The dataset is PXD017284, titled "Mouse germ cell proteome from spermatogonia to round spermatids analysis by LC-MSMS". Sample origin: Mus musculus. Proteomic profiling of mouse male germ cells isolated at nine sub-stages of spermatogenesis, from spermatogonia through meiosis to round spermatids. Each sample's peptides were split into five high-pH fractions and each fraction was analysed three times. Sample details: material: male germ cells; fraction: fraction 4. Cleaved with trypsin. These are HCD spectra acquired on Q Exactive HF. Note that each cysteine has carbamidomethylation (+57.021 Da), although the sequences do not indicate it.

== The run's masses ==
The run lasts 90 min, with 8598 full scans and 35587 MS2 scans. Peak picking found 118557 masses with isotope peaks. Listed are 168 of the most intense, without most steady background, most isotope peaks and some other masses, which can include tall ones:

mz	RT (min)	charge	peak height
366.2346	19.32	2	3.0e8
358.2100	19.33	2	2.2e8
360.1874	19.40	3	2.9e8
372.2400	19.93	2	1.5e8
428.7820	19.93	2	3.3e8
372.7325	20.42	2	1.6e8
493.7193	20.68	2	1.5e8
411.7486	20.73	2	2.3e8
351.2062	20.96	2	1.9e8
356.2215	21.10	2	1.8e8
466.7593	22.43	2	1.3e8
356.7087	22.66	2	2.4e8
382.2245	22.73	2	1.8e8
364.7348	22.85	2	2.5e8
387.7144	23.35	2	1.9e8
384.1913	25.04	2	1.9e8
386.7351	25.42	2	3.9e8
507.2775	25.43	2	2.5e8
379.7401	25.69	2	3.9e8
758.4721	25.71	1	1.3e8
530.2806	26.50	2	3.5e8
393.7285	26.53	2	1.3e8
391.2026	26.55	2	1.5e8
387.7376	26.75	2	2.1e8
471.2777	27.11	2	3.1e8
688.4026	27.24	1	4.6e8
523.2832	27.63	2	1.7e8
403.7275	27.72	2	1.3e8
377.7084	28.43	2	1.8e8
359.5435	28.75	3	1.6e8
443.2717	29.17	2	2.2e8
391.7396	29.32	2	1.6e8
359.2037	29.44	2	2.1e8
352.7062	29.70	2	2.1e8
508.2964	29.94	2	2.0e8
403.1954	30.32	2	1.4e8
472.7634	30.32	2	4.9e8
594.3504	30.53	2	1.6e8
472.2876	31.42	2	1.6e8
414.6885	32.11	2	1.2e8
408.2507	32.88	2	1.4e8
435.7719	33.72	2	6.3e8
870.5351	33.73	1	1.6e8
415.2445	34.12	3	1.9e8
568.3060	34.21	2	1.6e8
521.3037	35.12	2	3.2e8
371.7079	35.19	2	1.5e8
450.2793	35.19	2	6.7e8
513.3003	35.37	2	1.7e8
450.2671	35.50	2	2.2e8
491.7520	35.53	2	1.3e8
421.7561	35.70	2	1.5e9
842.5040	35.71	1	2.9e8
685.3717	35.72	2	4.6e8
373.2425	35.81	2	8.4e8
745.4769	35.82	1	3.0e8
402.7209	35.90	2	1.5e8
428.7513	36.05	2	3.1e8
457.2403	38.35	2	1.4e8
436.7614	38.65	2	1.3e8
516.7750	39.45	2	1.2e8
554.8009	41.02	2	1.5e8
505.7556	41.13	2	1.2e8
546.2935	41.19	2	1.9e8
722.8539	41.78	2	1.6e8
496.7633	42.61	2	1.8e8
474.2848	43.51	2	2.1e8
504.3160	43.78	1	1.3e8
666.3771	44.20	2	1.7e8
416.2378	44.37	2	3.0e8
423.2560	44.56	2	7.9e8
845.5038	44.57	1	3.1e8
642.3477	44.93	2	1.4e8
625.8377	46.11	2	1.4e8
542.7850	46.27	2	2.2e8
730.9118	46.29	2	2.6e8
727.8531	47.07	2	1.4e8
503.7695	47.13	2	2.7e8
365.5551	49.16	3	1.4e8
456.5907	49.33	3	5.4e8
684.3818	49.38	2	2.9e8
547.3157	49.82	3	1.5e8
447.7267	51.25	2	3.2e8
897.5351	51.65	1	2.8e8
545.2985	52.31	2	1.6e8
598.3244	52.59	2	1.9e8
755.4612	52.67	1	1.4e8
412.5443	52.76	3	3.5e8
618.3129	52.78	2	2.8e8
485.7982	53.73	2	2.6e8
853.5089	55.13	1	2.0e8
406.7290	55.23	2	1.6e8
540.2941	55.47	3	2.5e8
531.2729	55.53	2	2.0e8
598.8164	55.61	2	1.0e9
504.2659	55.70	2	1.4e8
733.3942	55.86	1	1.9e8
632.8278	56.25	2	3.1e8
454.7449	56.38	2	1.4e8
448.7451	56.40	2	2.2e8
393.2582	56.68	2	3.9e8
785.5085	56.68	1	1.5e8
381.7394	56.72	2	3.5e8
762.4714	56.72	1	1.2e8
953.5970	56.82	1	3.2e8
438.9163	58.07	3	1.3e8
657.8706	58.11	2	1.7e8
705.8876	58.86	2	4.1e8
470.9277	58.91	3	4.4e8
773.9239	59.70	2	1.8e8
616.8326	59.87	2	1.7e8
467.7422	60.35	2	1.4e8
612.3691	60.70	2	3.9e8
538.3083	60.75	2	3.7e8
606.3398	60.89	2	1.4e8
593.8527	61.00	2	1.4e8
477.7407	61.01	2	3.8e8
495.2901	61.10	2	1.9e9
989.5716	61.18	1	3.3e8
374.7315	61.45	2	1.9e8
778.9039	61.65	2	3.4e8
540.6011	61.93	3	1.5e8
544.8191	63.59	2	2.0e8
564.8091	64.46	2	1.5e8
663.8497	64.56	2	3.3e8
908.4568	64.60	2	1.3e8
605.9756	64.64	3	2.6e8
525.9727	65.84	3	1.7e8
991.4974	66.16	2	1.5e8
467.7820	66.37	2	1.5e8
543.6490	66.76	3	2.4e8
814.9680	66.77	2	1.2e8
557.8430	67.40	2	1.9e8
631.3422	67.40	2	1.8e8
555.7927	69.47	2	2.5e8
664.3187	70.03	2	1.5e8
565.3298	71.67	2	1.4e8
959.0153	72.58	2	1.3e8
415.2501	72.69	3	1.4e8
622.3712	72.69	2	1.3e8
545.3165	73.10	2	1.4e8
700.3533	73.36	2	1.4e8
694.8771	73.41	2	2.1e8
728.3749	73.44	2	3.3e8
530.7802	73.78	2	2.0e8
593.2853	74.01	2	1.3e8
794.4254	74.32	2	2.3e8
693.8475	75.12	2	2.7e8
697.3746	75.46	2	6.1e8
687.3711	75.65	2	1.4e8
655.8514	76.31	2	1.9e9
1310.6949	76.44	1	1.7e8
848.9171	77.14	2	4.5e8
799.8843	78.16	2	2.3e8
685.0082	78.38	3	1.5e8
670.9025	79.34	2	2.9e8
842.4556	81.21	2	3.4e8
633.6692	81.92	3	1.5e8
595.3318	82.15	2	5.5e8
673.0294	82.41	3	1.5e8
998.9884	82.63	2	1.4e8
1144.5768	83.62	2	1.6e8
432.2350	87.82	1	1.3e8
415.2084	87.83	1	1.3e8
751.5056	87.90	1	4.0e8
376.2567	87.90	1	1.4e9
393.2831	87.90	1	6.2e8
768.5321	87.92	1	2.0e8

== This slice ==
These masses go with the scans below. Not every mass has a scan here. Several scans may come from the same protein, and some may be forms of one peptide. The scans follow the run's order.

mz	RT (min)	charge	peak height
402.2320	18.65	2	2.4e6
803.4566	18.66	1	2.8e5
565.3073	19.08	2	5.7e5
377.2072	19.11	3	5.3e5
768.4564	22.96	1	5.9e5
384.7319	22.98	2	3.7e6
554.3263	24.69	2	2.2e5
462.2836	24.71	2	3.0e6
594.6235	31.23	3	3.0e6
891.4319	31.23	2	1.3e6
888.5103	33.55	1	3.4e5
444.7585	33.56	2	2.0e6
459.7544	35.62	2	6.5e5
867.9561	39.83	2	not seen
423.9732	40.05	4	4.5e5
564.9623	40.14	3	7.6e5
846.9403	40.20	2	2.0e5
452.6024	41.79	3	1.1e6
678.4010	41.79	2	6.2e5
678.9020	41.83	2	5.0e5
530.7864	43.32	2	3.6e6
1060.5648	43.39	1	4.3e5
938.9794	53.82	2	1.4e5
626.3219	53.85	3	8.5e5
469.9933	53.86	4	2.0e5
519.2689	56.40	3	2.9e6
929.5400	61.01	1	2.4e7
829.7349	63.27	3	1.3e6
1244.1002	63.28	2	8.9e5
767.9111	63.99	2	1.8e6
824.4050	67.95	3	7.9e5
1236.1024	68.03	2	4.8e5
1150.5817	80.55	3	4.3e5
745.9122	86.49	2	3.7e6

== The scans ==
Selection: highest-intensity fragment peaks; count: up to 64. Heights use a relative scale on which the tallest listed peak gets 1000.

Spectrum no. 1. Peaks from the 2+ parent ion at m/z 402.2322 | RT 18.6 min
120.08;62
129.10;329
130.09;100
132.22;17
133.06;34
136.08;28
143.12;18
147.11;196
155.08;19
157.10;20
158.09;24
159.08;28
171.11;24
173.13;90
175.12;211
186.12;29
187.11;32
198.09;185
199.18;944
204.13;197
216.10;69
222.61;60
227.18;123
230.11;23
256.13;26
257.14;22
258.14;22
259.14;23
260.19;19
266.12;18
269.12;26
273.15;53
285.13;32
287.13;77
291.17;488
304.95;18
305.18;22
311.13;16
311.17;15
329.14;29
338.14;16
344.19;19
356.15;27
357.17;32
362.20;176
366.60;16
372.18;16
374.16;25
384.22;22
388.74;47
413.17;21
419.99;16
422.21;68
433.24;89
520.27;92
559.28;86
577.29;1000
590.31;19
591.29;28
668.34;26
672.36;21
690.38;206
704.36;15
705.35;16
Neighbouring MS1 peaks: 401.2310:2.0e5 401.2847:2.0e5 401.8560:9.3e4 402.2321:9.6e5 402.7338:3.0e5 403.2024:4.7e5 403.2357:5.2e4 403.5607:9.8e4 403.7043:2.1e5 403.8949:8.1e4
Top hit: LLGSAASGK 99%
Protein: DNA/RNA-binding protein KIN17 (Kin, Q8K339)
Peaks accounted for: 129.10 -> y(1)-H2O | 130.09 -> y(1)-NH3 | 143.12 -> internal LG-CO | 147.11 -> y(1) | 159.08 -> internal SA | 171.11 -> internal LG | 186.12 -> y(2)-H2O | 187.11 -> y(2)-NH3 | 198.09 -> internal GSA-H2O | 199.18 -> a(2) | 204.13 -> y(2) | 216.10 -> internal GSA | 227.18 -> b(2) | 230.11 -> internal SAA | 258.14 -> internal LGS | 273.15 -> y(3)-H2O | 287.13 -> internal GSAA | 291.17 -> y(3) | 344.19 -> y(4)-H2O | 362.20 -> y(4) | 433.24 -> y(5) | 520.27 -> y(6) | 559.28 -> y(7)-H2O | 577.29 -> y(7) | 672.36 -> y(8)-H2O | 690.38 -> y(8)

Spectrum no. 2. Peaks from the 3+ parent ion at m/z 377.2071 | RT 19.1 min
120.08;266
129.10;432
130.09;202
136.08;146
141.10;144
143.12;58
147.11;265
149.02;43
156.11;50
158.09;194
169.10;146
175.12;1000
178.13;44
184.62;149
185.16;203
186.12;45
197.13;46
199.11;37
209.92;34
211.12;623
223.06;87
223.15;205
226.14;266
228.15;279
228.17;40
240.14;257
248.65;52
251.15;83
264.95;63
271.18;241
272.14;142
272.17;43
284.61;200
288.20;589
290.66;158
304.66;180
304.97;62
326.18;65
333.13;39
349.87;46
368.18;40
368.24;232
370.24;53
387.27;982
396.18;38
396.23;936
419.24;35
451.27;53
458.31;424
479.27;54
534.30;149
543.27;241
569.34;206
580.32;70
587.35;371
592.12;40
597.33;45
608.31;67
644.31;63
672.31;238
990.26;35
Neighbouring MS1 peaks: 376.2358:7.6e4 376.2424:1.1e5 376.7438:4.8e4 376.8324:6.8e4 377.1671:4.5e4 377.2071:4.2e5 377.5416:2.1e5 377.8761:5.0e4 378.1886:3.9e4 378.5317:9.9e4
Top hit: ARPAM[Oxidation]EAVIR 99%
Protein: Protein Niban 2 (Niban2, Q8R1F1)
Peaks accounted for: 141.10 -> internal PA-CO | 158.09 -> y(1)-NH3 | 169.10 -> internal PA | 175.12 -> y(1) | 211.12 -> b(2)-NH3 | 228.15 -> b(2) | 271.18 -> y(2)-NH3 | 272.14 -> b(5)(2+) | 288.20 -> y(2) | 368.24 -> a(4) | 370.24 -> y(3)-NH3 | 387.27 -> y(3) | 396.23 -> b(4) | 458.31 -> y(4) | 479.27 -> b(5)-CH4SO | 543.27 -> b(5) | 569.34 -> y(5)-H2O | 587.35 -> y(5) | 608.31 -> b(6)-CH4SO | 672.31 -> b(6)

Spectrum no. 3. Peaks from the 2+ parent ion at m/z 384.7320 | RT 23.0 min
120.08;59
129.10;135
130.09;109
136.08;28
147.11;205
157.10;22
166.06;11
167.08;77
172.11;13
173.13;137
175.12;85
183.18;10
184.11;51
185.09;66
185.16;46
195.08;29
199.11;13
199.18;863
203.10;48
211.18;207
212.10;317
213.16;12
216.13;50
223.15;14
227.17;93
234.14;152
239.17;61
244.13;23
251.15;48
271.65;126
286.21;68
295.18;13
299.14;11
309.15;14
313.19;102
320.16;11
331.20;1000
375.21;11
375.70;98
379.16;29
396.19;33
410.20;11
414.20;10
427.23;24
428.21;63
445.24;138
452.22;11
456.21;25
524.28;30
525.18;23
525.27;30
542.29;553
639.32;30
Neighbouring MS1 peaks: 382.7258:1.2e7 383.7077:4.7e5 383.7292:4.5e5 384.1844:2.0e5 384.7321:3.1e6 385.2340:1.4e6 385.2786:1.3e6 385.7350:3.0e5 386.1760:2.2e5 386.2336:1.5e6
Top hit: LIPNPSK 99%
Protein: Ribonuclease P protein subunit p38 (Rpp38, Q80UU2)
Peaks accounted for: 129.10 -> y(1)-H2O | 130.09 -> y(1)-NH3 | 147.11 -> y(1) | 157.10 -> internal PS-CO | 167.08 -> internal PS-H2O | 184.11 -> internal PN-CO | 185.09 -> internal PS | 199.18 -> a(2) | 212.10 -> internal PN | 216.13 -> y(2)-H2O | 227.17 -> b(2) | 234.14 -> y(2) | 271.65 -> y(5)(2+) | 299.14 -> internal NPS | 309.15 -> internal PNP | 313.19 -> y(3)-H2O | 331.20 -> y(3) | 396.19 -> internal PNPS | 427.23 -> y(4)-H2O | 428.21 -> y(4)-NH3 | 445.24 -> y(4) | 524.28 -> y(5)-H2O | 525.27 -> y(5)-NH3 | 542.29 -> y(5)

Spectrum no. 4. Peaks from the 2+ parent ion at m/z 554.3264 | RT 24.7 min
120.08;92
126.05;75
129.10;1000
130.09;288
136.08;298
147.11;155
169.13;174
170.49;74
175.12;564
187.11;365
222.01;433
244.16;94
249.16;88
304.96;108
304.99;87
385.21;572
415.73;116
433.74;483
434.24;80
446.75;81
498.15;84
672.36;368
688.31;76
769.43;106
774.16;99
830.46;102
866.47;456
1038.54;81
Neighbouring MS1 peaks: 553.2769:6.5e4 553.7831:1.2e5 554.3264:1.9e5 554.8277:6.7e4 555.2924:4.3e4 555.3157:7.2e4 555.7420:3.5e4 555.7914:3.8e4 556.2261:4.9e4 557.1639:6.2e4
Top hit: KIPPPIGTER 90%
Protein: Ankyrin repeat and KH domain containing 1 (Ankhd1, E9PUR0)
Peaks accounted for: 175.12 -> y(1) | 385.21 -> y(7)(2+) | 433.74 -> y(8)(2+) | 672.36 -> y(6) | 769.43 -> y(7) | 866.47 -> y(8)

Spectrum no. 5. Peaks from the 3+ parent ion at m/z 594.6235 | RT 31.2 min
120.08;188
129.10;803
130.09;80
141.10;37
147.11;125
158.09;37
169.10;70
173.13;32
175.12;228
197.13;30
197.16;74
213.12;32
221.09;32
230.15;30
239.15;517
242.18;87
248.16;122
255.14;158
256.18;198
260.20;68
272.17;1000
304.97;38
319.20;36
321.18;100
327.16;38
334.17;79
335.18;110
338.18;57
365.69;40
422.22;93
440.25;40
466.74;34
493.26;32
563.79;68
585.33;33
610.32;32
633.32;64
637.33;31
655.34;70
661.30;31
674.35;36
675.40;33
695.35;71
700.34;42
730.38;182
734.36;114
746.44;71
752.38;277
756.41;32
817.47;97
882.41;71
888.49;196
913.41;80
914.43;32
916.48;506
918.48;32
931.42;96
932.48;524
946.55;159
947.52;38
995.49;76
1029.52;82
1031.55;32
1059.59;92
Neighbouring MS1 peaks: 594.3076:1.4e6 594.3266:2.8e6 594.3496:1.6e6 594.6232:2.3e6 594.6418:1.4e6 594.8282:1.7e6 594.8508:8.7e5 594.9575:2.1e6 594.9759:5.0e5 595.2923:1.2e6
Top hit: SIHTNFSSGVGTTATSSK 99%
Protein: Ankyrin repeat and KH domain containing 1 (Ankhd1, E9PUR0)
Peaks accounted for: 120.08 -> immonium F | 129.10 -> y(1)-H2O | 130.09 -> y(1)-NH3 | 147.11 -> y(1) | 173.13 -> a(2) | 321.18 -> y(3) | 338.18 -> b(3) | 422.22 -> y(4) | 493.26 -> y(5) | 695.35 -> y(7) | 700.34 -> b(6) | 734.36 -> y(8)-H2O | 752.38 -> y(8) | 913.41 -> b(9)-H2O | 931.42 -> b(9) | 995.49 -> y(11)
Likely co-fragmented peptide: KLEAAATALATK (2+, m/z 594.35): 242.18 -> b(2) | 248.16 -> y(2) | 319.20 -> y(3) | 675.40 -> y(7) | 746.44 -> y(8) | 817.47 -> y(9) | 1059.59 -> y(11)

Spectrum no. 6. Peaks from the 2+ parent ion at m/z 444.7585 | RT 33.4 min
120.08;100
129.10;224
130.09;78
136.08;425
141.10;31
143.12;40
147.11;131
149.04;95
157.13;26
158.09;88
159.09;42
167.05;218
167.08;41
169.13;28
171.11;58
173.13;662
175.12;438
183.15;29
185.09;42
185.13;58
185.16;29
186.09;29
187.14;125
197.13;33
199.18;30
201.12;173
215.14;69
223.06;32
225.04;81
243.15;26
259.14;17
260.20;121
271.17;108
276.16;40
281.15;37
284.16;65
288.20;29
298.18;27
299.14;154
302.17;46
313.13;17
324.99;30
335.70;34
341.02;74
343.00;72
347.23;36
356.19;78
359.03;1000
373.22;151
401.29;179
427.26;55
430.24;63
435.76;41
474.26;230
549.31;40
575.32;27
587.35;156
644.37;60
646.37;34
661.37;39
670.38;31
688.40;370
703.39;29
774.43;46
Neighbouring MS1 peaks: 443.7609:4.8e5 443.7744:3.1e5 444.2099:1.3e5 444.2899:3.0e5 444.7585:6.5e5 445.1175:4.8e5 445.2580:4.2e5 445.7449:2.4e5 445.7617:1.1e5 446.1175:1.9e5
Top hit: SLTLTPTR 99%
Protein: Girdin (Ccdc88a, Q5SNZ0)
Peaks accounted for: 158.09 -> y(1)-NH3 | 173.13 -> a(2) | 175.12 -> y(1) | 201.12 -> b(2) | 259.14 -> y(2)-NH3 | 276.16 -> y(2) | 284.16 -> b(3)-H2O | 302.17 -> b(3) | 335.70 -> y(6)-H2O(2+) | 356.19 -> y(3)-NH3 | 373.22 -> y(3) | 474.26 -> y(4) | 587.35 -> y(5) | 670.38 -> y(6)-H2O | 688.40 -> y(6)

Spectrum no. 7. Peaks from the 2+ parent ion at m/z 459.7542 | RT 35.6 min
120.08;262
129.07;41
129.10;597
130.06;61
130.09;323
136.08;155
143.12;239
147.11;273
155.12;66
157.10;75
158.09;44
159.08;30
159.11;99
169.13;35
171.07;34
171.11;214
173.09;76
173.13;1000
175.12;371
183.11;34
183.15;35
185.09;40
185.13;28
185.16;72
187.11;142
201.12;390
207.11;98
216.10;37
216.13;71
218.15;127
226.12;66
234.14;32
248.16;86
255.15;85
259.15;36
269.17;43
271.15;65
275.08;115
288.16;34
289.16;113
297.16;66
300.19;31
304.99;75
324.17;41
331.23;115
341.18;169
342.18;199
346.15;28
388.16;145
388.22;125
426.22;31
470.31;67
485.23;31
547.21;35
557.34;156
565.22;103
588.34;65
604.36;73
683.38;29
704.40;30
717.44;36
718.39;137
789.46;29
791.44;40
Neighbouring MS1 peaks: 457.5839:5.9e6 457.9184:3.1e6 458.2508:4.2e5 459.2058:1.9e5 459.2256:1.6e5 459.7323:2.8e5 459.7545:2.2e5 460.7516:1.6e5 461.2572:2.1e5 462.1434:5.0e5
Top hit: SLNCIIAK 98%
Protein: Type II inositol 3,4-bisphosphate 4-phosphatase (Inpp4b, Q6P1Y8)
Peaks accounted for: 129.10 -> y(1)-H2O | 130.09 -> y(1)-NH3 | 147.11 -> y(1) | 173.13 -> a(2) | 183.11 -> b(2)-H2O | 201.12 -> b(2) | 218.15 -> y(2) | 297.16 -> b(3)-H2O | 331.23 -> y(3) | 388.16 -> internal LNC | 718.39 -> y(6)

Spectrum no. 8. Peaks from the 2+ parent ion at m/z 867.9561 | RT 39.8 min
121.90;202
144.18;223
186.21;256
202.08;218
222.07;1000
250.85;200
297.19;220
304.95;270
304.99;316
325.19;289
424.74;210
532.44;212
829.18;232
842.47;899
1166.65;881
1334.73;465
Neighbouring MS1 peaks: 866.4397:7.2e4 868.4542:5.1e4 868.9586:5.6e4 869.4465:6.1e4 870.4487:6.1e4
Top hit: SNQAPAPGAVPITPSTAR 60%
Protein: ATP-binding cassette sub-family A member 7 (Abca7, Q91V24), if the peptide is right
Peaks accounted for: 202.08 -> b(2) | 325.19 -> internal PGAV | 842.47 -> y(8) | 1166.65 -> y(12) | 1334.73 -> y(14)

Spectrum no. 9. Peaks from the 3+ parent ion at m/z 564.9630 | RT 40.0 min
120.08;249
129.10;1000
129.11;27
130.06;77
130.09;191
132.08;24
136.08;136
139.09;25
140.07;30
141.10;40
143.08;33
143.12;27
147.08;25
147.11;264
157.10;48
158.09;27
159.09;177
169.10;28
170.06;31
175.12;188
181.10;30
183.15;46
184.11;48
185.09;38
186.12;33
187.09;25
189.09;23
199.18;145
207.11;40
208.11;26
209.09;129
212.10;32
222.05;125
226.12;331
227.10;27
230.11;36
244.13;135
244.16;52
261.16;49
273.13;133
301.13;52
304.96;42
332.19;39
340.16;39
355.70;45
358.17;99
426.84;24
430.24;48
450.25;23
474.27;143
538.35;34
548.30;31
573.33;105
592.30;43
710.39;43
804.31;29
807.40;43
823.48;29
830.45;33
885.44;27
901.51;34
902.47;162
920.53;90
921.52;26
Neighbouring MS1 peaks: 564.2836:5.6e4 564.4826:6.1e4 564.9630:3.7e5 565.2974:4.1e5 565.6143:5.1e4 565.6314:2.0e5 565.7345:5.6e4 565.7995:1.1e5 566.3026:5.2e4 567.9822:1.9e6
Top hit: DKNWQTPLHVAAANK 99%
Protein: Serine/threonine-protein phosphatase 6 regulatory ankyrin repeat subunit B (Ankrd44, B2RXR6)
Peaks accounted for: 129.10 -> y(1)-H2O | 130.09 -> y(1)-NH3 | 147.11 -> y(1) | 159.09 -> immonium W | 226.12 -> b(2)-H2O | 227.10 -> b(2)-NH3 | 244.13 -> b(2) | 261.16 -> y(2) | 332.19 -> y(3) | 340.16 -> b(3)-H2O | 355.70 -> y(7)(2+) | 358.17 -> b(3) | 474.27 -> y(5) | 573.33 -> y(6) | 710.39 -> y(7) | 823.48 -> y(8) | 920.53 -> y(9)

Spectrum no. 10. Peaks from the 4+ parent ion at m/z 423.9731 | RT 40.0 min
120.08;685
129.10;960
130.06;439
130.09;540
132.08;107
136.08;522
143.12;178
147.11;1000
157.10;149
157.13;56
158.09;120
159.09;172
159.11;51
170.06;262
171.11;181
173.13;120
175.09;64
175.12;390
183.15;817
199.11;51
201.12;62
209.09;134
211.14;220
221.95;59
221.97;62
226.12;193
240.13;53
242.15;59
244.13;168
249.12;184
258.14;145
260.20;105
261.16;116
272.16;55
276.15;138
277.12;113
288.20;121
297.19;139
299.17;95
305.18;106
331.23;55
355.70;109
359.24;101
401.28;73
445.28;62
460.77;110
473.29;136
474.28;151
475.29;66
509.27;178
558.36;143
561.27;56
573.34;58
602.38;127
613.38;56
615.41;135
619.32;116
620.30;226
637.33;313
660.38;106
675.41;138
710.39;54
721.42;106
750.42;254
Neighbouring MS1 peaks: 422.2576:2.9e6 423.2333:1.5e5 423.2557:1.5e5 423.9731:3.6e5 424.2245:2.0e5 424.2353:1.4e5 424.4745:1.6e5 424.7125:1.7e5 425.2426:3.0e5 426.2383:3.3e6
Same neutral mass as scan 9, in a different charge state and at about the same time. Recurring here: that scan's b(2), y(1), y(2), y(6), y(7) and y(7)(2+).
Top hit: DKNWQTPLHVAAANK 90%
Protein: Serine/threonine-protein phosphatase 6 regulatory ankyrin repeat subunit B (Ankrd44, B2RXR6)
Peaks accounted for: 129.10 -> y(1)-H2O | 130.09 -> y(1)-NH3 | 147.11 -> y(1) | 159.09 -> immonium W | 226.12 -> b(2)-H2O | 242.15 -> internal VAA | 244.13 -> b(2) | 261.16 -> y(2) | 355.70 -> y(7)(2+) | 460.77 -> y(9)(2+) | 573.34 -> y(6) | 637.33 -> b(11)-NH3(2+) | 710.39 -> y(7)

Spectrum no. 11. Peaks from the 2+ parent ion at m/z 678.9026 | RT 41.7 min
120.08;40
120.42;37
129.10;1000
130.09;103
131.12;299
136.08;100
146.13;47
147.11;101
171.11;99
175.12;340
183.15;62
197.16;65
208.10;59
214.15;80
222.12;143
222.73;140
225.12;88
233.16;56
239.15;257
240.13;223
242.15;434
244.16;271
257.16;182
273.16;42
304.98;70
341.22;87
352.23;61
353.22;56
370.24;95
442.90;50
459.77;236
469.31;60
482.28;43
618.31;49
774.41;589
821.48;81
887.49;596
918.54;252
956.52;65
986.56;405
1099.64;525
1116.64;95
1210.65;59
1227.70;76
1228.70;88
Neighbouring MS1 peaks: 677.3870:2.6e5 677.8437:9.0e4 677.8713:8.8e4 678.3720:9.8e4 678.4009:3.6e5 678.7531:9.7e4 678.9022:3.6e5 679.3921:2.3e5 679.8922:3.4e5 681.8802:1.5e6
Top hit: KQLVIGVNEVTR isolated at M+1 99%
Protein: Ribonuclease P protein subunit p38 (Rpp38, Q80UU2)
Peaks accounted for: 171.11 -> internal IG | 175.12 -> y(1) | 214.15 -> internal QL-CO | 239.15 -> b(2)-H2O | 240.13 -> b(2)-NH3 | 242.15 -> internal QL | 257.16 -> b(2) | 341.22 -> internal QLV | 352.23 -> b(3)-H2O | 353.22 -> b(3)-NH3 | 370.24 -> b(3) | 469.31 -> b(4) | 482.28 -> b(9)-H2O(2+) | 774.41 -> y(7) | 887.49 -> y(8) | 986.56 -> y(9) | 1099.64 -> y(10) | 1227.70 -> y(11) | 1228.70 -> y(11) M+1

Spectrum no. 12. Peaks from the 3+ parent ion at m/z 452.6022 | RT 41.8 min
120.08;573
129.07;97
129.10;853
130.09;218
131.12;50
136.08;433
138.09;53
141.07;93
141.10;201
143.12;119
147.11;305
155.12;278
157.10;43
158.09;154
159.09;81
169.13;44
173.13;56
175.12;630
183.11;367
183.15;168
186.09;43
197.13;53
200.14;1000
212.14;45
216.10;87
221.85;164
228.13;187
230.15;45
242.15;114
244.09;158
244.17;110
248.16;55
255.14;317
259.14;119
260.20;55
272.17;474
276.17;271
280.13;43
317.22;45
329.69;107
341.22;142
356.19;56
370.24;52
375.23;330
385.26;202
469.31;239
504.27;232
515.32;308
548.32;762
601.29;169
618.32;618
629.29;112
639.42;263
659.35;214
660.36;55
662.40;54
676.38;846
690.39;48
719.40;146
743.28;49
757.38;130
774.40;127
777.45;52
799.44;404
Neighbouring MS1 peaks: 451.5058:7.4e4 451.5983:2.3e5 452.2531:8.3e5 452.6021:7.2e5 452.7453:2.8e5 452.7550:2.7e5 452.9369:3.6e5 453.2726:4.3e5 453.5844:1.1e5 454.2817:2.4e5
Top hit: KQLVIGVNEVTR 99%
Protein: Ribonuclease P protein subunit p38 (Rpp38, Q80UU2)
Peaks accounted for: 120.08 -> b(2)-H2O(2+) | 158.09 -> y(1)-NH3 | 175.12 -> y(1) | 259.14 -> y(2)-NH3 | 276.17 -> y(2) | 341.22 -> internal QLV | 370.24 -> b(3) | 375.23 -> y(3) | 469.31 -> b(4) | 504.27 -> y(4) | 601.29 -> y(5)-NH3 | 618.32 -> y(5) | 639.42 -> b(6) | 757.38 -> y(7)-NH3 | 774.40 -> y(7)

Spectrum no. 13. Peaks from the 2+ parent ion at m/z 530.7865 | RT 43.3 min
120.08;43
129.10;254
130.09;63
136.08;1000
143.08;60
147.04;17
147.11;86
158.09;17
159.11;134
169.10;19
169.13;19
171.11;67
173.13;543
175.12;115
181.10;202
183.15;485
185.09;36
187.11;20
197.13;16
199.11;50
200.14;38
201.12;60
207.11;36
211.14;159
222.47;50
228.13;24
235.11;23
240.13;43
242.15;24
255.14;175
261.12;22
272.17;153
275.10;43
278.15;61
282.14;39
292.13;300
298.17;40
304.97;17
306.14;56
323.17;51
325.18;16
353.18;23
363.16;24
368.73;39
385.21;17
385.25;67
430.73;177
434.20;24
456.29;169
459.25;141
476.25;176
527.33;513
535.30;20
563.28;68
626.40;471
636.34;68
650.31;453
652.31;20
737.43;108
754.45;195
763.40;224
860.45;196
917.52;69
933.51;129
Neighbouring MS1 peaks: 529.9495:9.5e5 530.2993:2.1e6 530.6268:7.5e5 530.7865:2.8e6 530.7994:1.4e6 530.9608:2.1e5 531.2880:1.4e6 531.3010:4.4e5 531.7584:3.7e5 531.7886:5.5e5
Top hit: SLPLSSPTMK 99%
Protein: Ankyrin repeat and KH domain containing 1 (Ankhd1, E9PUR0)
Peaks accounted for: 129.10 -> y(1)-H2O | 130.09 -> y(1)-NH3 | 147.11 -> y(1) | 173.13 -> a(2) | 201.12 -> b(2) | 278.15 -> y(2) | 282.14 -> y(5)(2+) | 298.17 -> b(3) | 385.21 -> internal PLSS | 430.73 -> y(8)(2+) | 476.25 -> y(4) | 563.28 -> y(5) | 650.31 -> y(6) | 763.40 -> y(7) | 860.45 -> y(8)

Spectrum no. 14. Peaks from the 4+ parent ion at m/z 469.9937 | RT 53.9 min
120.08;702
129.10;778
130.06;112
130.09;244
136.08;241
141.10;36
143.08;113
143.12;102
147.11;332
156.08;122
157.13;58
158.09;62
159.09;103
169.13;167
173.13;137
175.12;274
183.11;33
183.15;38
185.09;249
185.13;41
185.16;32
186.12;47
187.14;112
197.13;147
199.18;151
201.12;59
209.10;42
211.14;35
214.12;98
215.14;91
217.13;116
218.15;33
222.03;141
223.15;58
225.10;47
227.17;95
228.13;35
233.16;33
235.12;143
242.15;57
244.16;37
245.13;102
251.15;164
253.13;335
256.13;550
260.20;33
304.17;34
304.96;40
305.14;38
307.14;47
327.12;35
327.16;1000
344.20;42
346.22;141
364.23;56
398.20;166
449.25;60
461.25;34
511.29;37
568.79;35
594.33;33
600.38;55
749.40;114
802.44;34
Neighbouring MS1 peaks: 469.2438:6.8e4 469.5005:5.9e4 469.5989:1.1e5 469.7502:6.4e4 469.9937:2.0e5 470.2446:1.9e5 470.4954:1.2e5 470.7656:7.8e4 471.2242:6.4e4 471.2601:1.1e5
Top hit: HILFTEDSGKPFVVCK 90%
Protein: Trimethylguanosine synthase (Tgs1, Q923W1)
Peaks accounted for: 120.08 -> immonium F | 129.10 -> y(1)-H2O | 130.09 -> y(1)-NH3 | 147.11 -> y(1) | 223.15 -> a(2) | 251.15 -> b(2) | 307.14 -> y(2) | 344.20 -> internal PFV | 346.22 -> b(3)-H2O | 364.23 -> b(3) | 568.79 -> y(10)(2+) | 594.33 -> b(5)-H2O | 749.40 -> y(6)

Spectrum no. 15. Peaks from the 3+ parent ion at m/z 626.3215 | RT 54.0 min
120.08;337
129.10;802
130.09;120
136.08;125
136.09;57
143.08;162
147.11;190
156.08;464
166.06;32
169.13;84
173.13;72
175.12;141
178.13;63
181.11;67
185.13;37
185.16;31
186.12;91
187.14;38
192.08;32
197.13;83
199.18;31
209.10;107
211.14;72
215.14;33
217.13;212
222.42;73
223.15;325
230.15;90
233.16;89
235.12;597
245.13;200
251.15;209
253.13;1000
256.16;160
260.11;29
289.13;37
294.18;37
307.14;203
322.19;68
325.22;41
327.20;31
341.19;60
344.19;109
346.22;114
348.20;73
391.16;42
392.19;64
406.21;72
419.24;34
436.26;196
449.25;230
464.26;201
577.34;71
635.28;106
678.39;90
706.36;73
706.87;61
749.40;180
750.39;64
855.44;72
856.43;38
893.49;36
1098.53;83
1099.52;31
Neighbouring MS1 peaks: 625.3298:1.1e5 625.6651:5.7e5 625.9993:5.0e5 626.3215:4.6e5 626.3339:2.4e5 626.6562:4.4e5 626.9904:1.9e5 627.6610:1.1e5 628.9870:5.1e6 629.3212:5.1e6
The same neutral mass as scan 14, at another charge and at about the same time. The peaks in common include that scan's b(2), y(1), y(2) and y(6).
Top hit: HILFTEDSGKPFVVCK 90%
Protein: Trimethylguanosine synthase (Tgs1, Q923W1)
Peaks accounted for: 120.08 -> immonium F | 129.10 -> y(1)-H2O | 130.09 -> y(1)-NH3 | 147.11 -> y(1) | 223.15 -> a(2) | 251.15 -> b(2) | 289.13 -> y(2)-H2O | 307.14 -> y(2) | 344.19 -> internal PFV | 346.22 -> b(3)-H2O | 406.21 -> y(3) | 749.40 -> y(6)

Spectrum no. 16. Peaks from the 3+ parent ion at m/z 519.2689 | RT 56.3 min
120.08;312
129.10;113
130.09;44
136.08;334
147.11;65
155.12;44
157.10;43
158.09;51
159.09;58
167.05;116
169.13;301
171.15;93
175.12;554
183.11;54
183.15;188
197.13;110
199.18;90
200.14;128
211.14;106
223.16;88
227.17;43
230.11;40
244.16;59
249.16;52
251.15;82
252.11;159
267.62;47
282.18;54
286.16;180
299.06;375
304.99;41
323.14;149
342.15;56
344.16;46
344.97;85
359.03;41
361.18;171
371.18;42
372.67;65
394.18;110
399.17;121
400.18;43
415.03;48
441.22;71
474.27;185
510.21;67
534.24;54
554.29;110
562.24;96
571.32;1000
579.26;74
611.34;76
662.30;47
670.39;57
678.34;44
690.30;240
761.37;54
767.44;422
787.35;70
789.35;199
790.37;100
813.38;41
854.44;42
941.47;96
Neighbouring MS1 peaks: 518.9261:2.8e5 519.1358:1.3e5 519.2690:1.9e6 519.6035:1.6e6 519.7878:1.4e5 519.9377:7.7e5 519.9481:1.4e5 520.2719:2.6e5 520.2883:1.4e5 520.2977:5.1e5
Top hit: GGHFYQVPVPLADR 99%
Protein: Small ribosomal subunit protein uS7m (Mrps7, Q80X85)
Peaks accounted for: 120.08 -> immonium F | 136.08 -> immonium Y | 158.09 -> y(1)-NH3 | 169.13 -> internal VP-CO | 175.12 -> y(1) | 183.15 -> internal PL-CO | 197.13 -> internal VP | 211.14 -> internal PL | 252.11 -> b(3) | 282.18 -> internal PLA | 286.16 -> y(5)(2+) | 342.15 -> internal GHF | 344.16 -> y(3)-NH3 | 361.18 -> y(3) | 371.18 -> a(4) | 399.17 -> b(4) | 474.27 -> y(4) | 534.24 -> a(5) | 554.29 -> y(5)-NH3 | 562.24 -> b(5) | 571.32 -> y(5) | 662.30 -> a(6) | 670.39 -> y(6) | 690.30 -> b(6) | 767.44 -> y(7)

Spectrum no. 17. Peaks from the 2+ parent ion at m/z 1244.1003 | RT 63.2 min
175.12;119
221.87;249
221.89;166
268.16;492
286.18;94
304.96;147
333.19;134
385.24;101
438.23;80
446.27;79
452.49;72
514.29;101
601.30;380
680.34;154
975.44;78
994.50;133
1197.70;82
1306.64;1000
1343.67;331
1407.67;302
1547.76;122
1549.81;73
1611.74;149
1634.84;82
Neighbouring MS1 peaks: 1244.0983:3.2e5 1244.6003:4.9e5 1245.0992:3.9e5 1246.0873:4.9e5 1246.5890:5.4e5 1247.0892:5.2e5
Top hit: ATLVESSTSGFTPSGAGASVSM[Oxidation]IASR 90%
Protein: Nuclear autoantigenic sperm protein (Nasp, Q99MD9)
Peaks accounted for: 175.12 -> y(1) | 268.16 -> b(3)-H2O | 286.18 -> b(3) | 333.19 -> y(3) | 385.24 -> b(4) | 446.27 -> y(4) | 514.29 -> b(5) | 680.34 -> y(6) | 994.50 -> y(10) | 1306.64 -> y(14) | 1407.67 -> y(15)

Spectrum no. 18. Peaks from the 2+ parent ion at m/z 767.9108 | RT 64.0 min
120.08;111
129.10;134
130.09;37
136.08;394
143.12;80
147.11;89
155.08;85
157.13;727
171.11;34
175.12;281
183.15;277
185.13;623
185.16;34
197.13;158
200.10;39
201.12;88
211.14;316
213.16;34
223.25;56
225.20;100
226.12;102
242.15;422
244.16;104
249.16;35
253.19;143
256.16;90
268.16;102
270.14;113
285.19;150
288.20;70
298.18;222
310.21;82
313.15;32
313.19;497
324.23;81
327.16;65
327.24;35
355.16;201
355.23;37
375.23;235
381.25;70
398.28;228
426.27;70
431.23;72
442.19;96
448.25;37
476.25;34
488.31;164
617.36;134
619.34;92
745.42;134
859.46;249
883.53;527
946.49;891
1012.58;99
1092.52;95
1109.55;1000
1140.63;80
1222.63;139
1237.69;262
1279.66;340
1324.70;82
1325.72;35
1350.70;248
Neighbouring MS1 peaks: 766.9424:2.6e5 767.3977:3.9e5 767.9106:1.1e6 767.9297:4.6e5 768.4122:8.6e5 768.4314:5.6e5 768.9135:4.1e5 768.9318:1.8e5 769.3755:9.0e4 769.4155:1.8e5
Top hit: ALAGLYSNQELSLR 99%
Protein: Cohesin subunit SA-3 (Stag3, O70576)
Peaks accounted for: 136.08 -> immonium Y | 143.12 -> internal GL-CO | 157.13 -> a(2) | 171.11 -> internal GL | 175.12 -> y(1) | 185.13 -> b(2) | 201.12 -> internal LS | 242.15 -> internal LAG | 256.16 -> b(3) | 285.19 -> a(4) | 288.20 -> y(2) | 313.19 -> b(4) | 355.23 -> internal LAGL | 375.23 -> y(3) | 398.28 -> a(5) | 426.27 -> b(5) | 488.31 -> y(4) | 617.36 -> y(5) | 745.42 -> y(6) | 859.46 -> y(7) | 946.49 -> y(8) | 1092.52 -> y(9)-NH3 | 1109.55 -> y(9) | 1222.63 -> y(10) | 1279.66 -> y(11) | 1350.70 -> y(12)

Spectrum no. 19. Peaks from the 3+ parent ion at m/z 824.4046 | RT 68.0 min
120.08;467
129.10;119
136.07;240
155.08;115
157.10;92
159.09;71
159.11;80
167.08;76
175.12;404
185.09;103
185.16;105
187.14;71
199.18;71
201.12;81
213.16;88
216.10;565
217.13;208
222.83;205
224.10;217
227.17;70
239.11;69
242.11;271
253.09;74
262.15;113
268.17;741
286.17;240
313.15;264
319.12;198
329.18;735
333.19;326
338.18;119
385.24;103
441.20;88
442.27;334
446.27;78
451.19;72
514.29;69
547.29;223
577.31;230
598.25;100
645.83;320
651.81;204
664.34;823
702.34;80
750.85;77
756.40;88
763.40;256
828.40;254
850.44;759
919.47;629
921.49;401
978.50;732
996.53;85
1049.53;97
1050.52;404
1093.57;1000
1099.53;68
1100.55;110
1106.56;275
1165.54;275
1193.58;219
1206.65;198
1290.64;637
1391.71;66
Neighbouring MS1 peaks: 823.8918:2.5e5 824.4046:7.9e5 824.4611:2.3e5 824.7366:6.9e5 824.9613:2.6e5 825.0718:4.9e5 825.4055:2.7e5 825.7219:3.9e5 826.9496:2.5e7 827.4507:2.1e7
Against scan 17, this peptide measures about 15.99 Da lighter. Shared peaks include scan 17's b(3), b(4), b(5), y(1), y(3) and y(4). Shifted by that mass: scan 17's y(6) to 664.34, y(10) to 978.50, y(14) to 1290.64, y(15) to 1391.71.
Top hit: ATLVESSTSGFTPSGAGASVSMIASR 99%
Protein: Nuclear autoantigenic sperm protein (Nasp, Q99MD9)
Peaks accounted for: 120.08 -> immonium F | 155.08 -> b(2)-H2O | 157.10 -> internal PS-CO | 167.08 -> internal PS-H2O | 175.12 -> y(1) | 185.09 -> internal PS | 185.16 -> internal LV-CO | 213.16 -> internal LV | 216.10 -> internal SGA | 224.10 -> internal PSG-H2O | 242.11 -> internal PSG | 262.15 -> y(2) | 268.17 -> b(3)-H2O | 286.17 -> b(3) | 313.15 -> internal PSGA | 333.19 -> y(3) | 385.24 -> b(4) | 446.27 -> y(4) | 514.29 -> b(5) | 577.31 -> y(5) | 645.83 -> y(14)(2+) | 664.34 -> y(6) | 763.40 -> y(7) | 850.44 -> y(8) | 921.49 -> y(9) | 978.50 -> y(10) | 1049.53 -> y(11) | 1106.56 -> y(12) | 1193.58 -> y(13) | 1290.64 -> y(14) | 1391.71 -> y(15)

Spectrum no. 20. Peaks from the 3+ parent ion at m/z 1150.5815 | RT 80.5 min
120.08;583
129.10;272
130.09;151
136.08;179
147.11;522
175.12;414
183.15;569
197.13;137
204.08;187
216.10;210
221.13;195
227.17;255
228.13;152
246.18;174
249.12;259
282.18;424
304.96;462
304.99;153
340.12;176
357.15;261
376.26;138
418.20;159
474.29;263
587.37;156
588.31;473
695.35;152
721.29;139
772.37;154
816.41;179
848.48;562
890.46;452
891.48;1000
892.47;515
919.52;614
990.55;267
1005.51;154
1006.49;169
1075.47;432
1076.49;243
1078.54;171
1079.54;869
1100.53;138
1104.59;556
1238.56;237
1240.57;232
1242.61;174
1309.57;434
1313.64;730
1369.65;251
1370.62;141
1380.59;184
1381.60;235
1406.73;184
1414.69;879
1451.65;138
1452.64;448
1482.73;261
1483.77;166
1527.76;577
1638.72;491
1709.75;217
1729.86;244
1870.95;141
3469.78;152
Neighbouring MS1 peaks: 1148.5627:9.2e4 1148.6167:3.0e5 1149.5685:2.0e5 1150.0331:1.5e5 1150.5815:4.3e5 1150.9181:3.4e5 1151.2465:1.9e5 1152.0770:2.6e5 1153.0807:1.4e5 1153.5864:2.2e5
Top hit: LLLLHDADVNSQSATGNTALTYACAGGFIDIVK isolated at M+1 98%
Protein: Ankyrin repeat and KH domain containing 1 (Ankhd1, E9PUR0)
Peaks accounted for: 120.08 -> immonium F | 129.10 -> y(1)-H2O | 130.09 -> y(1)-NH3 | 136.08 -> immonium Y | 147.11 -> y(1) | 216.10 -> internal SQ | 227.17 -> b(2) | 246.18 -> y(2) | 474.29 -> y(4) | 587.37 -> y(5) | 695.35 -> b(13)-NH3(2+) | 848.48 -> y(8) | 891.48 -> b(8) | 919.52 -> y(9) | 990.55 -> b(9) | 1079.54 -> y(10) | 1104.59 -> b(10) | 1313.64 -> y(12) | 1406.73 -> b(13) | 1414.69 -> y(13) | 1527.76 -> y(14) | 1870.95 -> y(18)

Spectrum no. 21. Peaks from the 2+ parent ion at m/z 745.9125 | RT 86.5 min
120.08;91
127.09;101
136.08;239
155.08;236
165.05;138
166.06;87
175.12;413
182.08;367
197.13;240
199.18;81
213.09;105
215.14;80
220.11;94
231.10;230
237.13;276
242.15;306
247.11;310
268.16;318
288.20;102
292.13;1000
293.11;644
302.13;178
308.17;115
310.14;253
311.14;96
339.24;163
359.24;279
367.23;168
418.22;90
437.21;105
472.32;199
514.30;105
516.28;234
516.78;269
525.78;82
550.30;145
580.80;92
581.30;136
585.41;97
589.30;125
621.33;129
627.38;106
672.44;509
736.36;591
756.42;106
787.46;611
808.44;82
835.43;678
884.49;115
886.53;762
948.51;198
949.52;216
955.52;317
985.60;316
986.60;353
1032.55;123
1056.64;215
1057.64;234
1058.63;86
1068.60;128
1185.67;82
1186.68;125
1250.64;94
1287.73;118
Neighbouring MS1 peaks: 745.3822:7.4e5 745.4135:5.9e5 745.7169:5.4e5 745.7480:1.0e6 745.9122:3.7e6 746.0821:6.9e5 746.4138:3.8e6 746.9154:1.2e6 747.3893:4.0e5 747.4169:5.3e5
Top hit: GPLVFLEQALIQY 99%
Protein: Serine--tRNA ligase, cytoplasmic (Sars1, P26638)
Peaks accounted for: 120.08 -> immonium F | 127.09 -> a(2) | 136.08 -> immonium Y | 155.08 -> b(2) | 182.08 -> y(1) | 268.16 -> b(3) | 292.13 -> y(2)-H2O | 293.11 -> y(2)-NH3 | 310.14 -> y(2) | 339.24 -> a(4) | 367.23 -> b(4) | 514.30 -> b(5) | 627.38 -> b(6) | 756.42 -> b(7) | 884.49 -> b(8) | 955.52 -> b(9) | 1068.60 -> b(10)

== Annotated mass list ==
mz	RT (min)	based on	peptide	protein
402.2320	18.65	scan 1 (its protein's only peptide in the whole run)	LLGSAASGK	Kin (rests on one peptide)
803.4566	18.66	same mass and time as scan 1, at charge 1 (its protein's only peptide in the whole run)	LLGSAASGK	Kin (rests on one peptide)
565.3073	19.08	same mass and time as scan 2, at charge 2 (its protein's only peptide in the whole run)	ARPAM[Oxidation]EAVIR	Niban2 (rests on one peptide)
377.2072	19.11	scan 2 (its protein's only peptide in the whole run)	ARPAM[Oxidation]EAVIR	Niban2 (rests on one peptide)
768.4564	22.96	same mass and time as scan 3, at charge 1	LIPNPSK	Rpp38
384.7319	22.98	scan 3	LIPNPSK	Rpp38
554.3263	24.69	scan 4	KIPPPIGTER	Ankhd1
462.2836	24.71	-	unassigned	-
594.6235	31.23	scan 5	SIHTNFSSGVGTTATSSK	Ankhd1
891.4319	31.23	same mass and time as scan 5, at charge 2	SIHTNFSSGVGTTATSSK	Ankhd1
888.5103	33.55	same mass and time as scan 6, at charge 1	SLTLTPTR	Ccdc88a
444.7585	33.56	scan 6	SLTLTPTR	Ccdc88a
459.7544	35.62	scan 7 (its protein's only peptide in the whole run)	SLNCIIAK	Inpp4b (rests on one peptide)
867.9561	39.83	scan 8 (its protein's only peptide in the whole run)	SNQAPAPGAVPITPSTAR (uncertain)	Abca7, if the peptide is right (rests on one peptide)
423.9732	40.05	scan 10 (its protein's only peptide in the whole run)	DKNWQTPLHVAAANK	Ankrd44 (rests on one peptide)
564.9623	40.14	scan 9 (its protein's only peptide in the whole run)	DKNWQTPLHVAAANK	Ankrd44 (rests on one peptide)
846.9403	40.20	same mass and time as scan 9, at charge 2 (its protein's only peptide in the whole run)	DKNWQTPLHVAAANK	Ankrd44 (rests on one peptide)
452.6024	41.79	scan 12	KQLVIGVNEVTR	Rpp38
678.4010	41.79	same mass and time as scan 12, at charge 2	KQLVIGVNEVTR	Rpp38
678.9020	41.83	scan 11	KQLVIGVNEVTR isolated at M+1	Rpp38
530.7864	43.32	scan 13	SLPLSSPTMK	Ankhd1
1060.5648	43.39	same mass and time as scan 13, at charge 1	SLPLSSPTMK	Ankhd1
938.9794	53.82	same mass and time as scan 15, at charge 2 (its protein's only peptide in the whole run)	HILFTEDSGKPFVVCK	Tgs1 (rests on one peptide)
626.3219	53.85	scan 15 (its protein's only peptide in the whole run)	HILFTEDSGKPFVVCK	Tgs1 (rests on one peptide)
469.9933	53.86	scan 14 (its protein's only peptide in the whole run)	HILFTEDSGKPFVVCK	Tgs1 (rests on one peptide)
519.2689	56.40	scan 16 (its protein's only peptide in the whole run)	GGHFYQVPVPLADR	Mrps7 (rests on one peptide)
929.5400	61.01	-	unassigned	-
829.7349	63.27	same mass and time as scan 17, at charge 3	ATLVESSTSGFTPSGAGASVSM[Oxidation]IASR	Nasp
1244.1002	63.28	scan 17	ATLVESSTSGFTPSGAGASVSM[Oxidation]IASR	Nasp
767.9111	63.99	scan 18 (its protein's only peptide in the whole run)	ALAGLYSNQELSLR	Stag3 (rests on one peptide)
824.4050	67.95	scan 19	ATLVESSTSGFTPSGAGASVSMIASR	Nasp
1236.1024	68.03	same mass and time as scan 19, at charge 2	ATLVESSTSGFTPSGAGASVSMIASR	Nasp
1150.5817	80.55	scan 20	LLLLHDADVNSQSATGNTALTYACAGGFIDIVK isolated at M+1	Ankhd1
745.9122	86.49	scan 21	GPLVFLEQALIQY	Sars1

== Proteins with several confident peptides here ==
- Scans 3, 11 and 12: 2 peptides of Ribonuclease P protein subunit p38 (Rpp38, Q80UU2). These scans cover residues 106-117 and 261-267 of its 280 residues.
- Scans 4, 5, 13 and 20: 4 peptides of Ankyrin repeat and KH domain containing 1 (Ankhd1, E9PUR0). These scans cover residues 293-325, 1664-1673, 1786-1803 and 2378-2387 of its 2548 residues.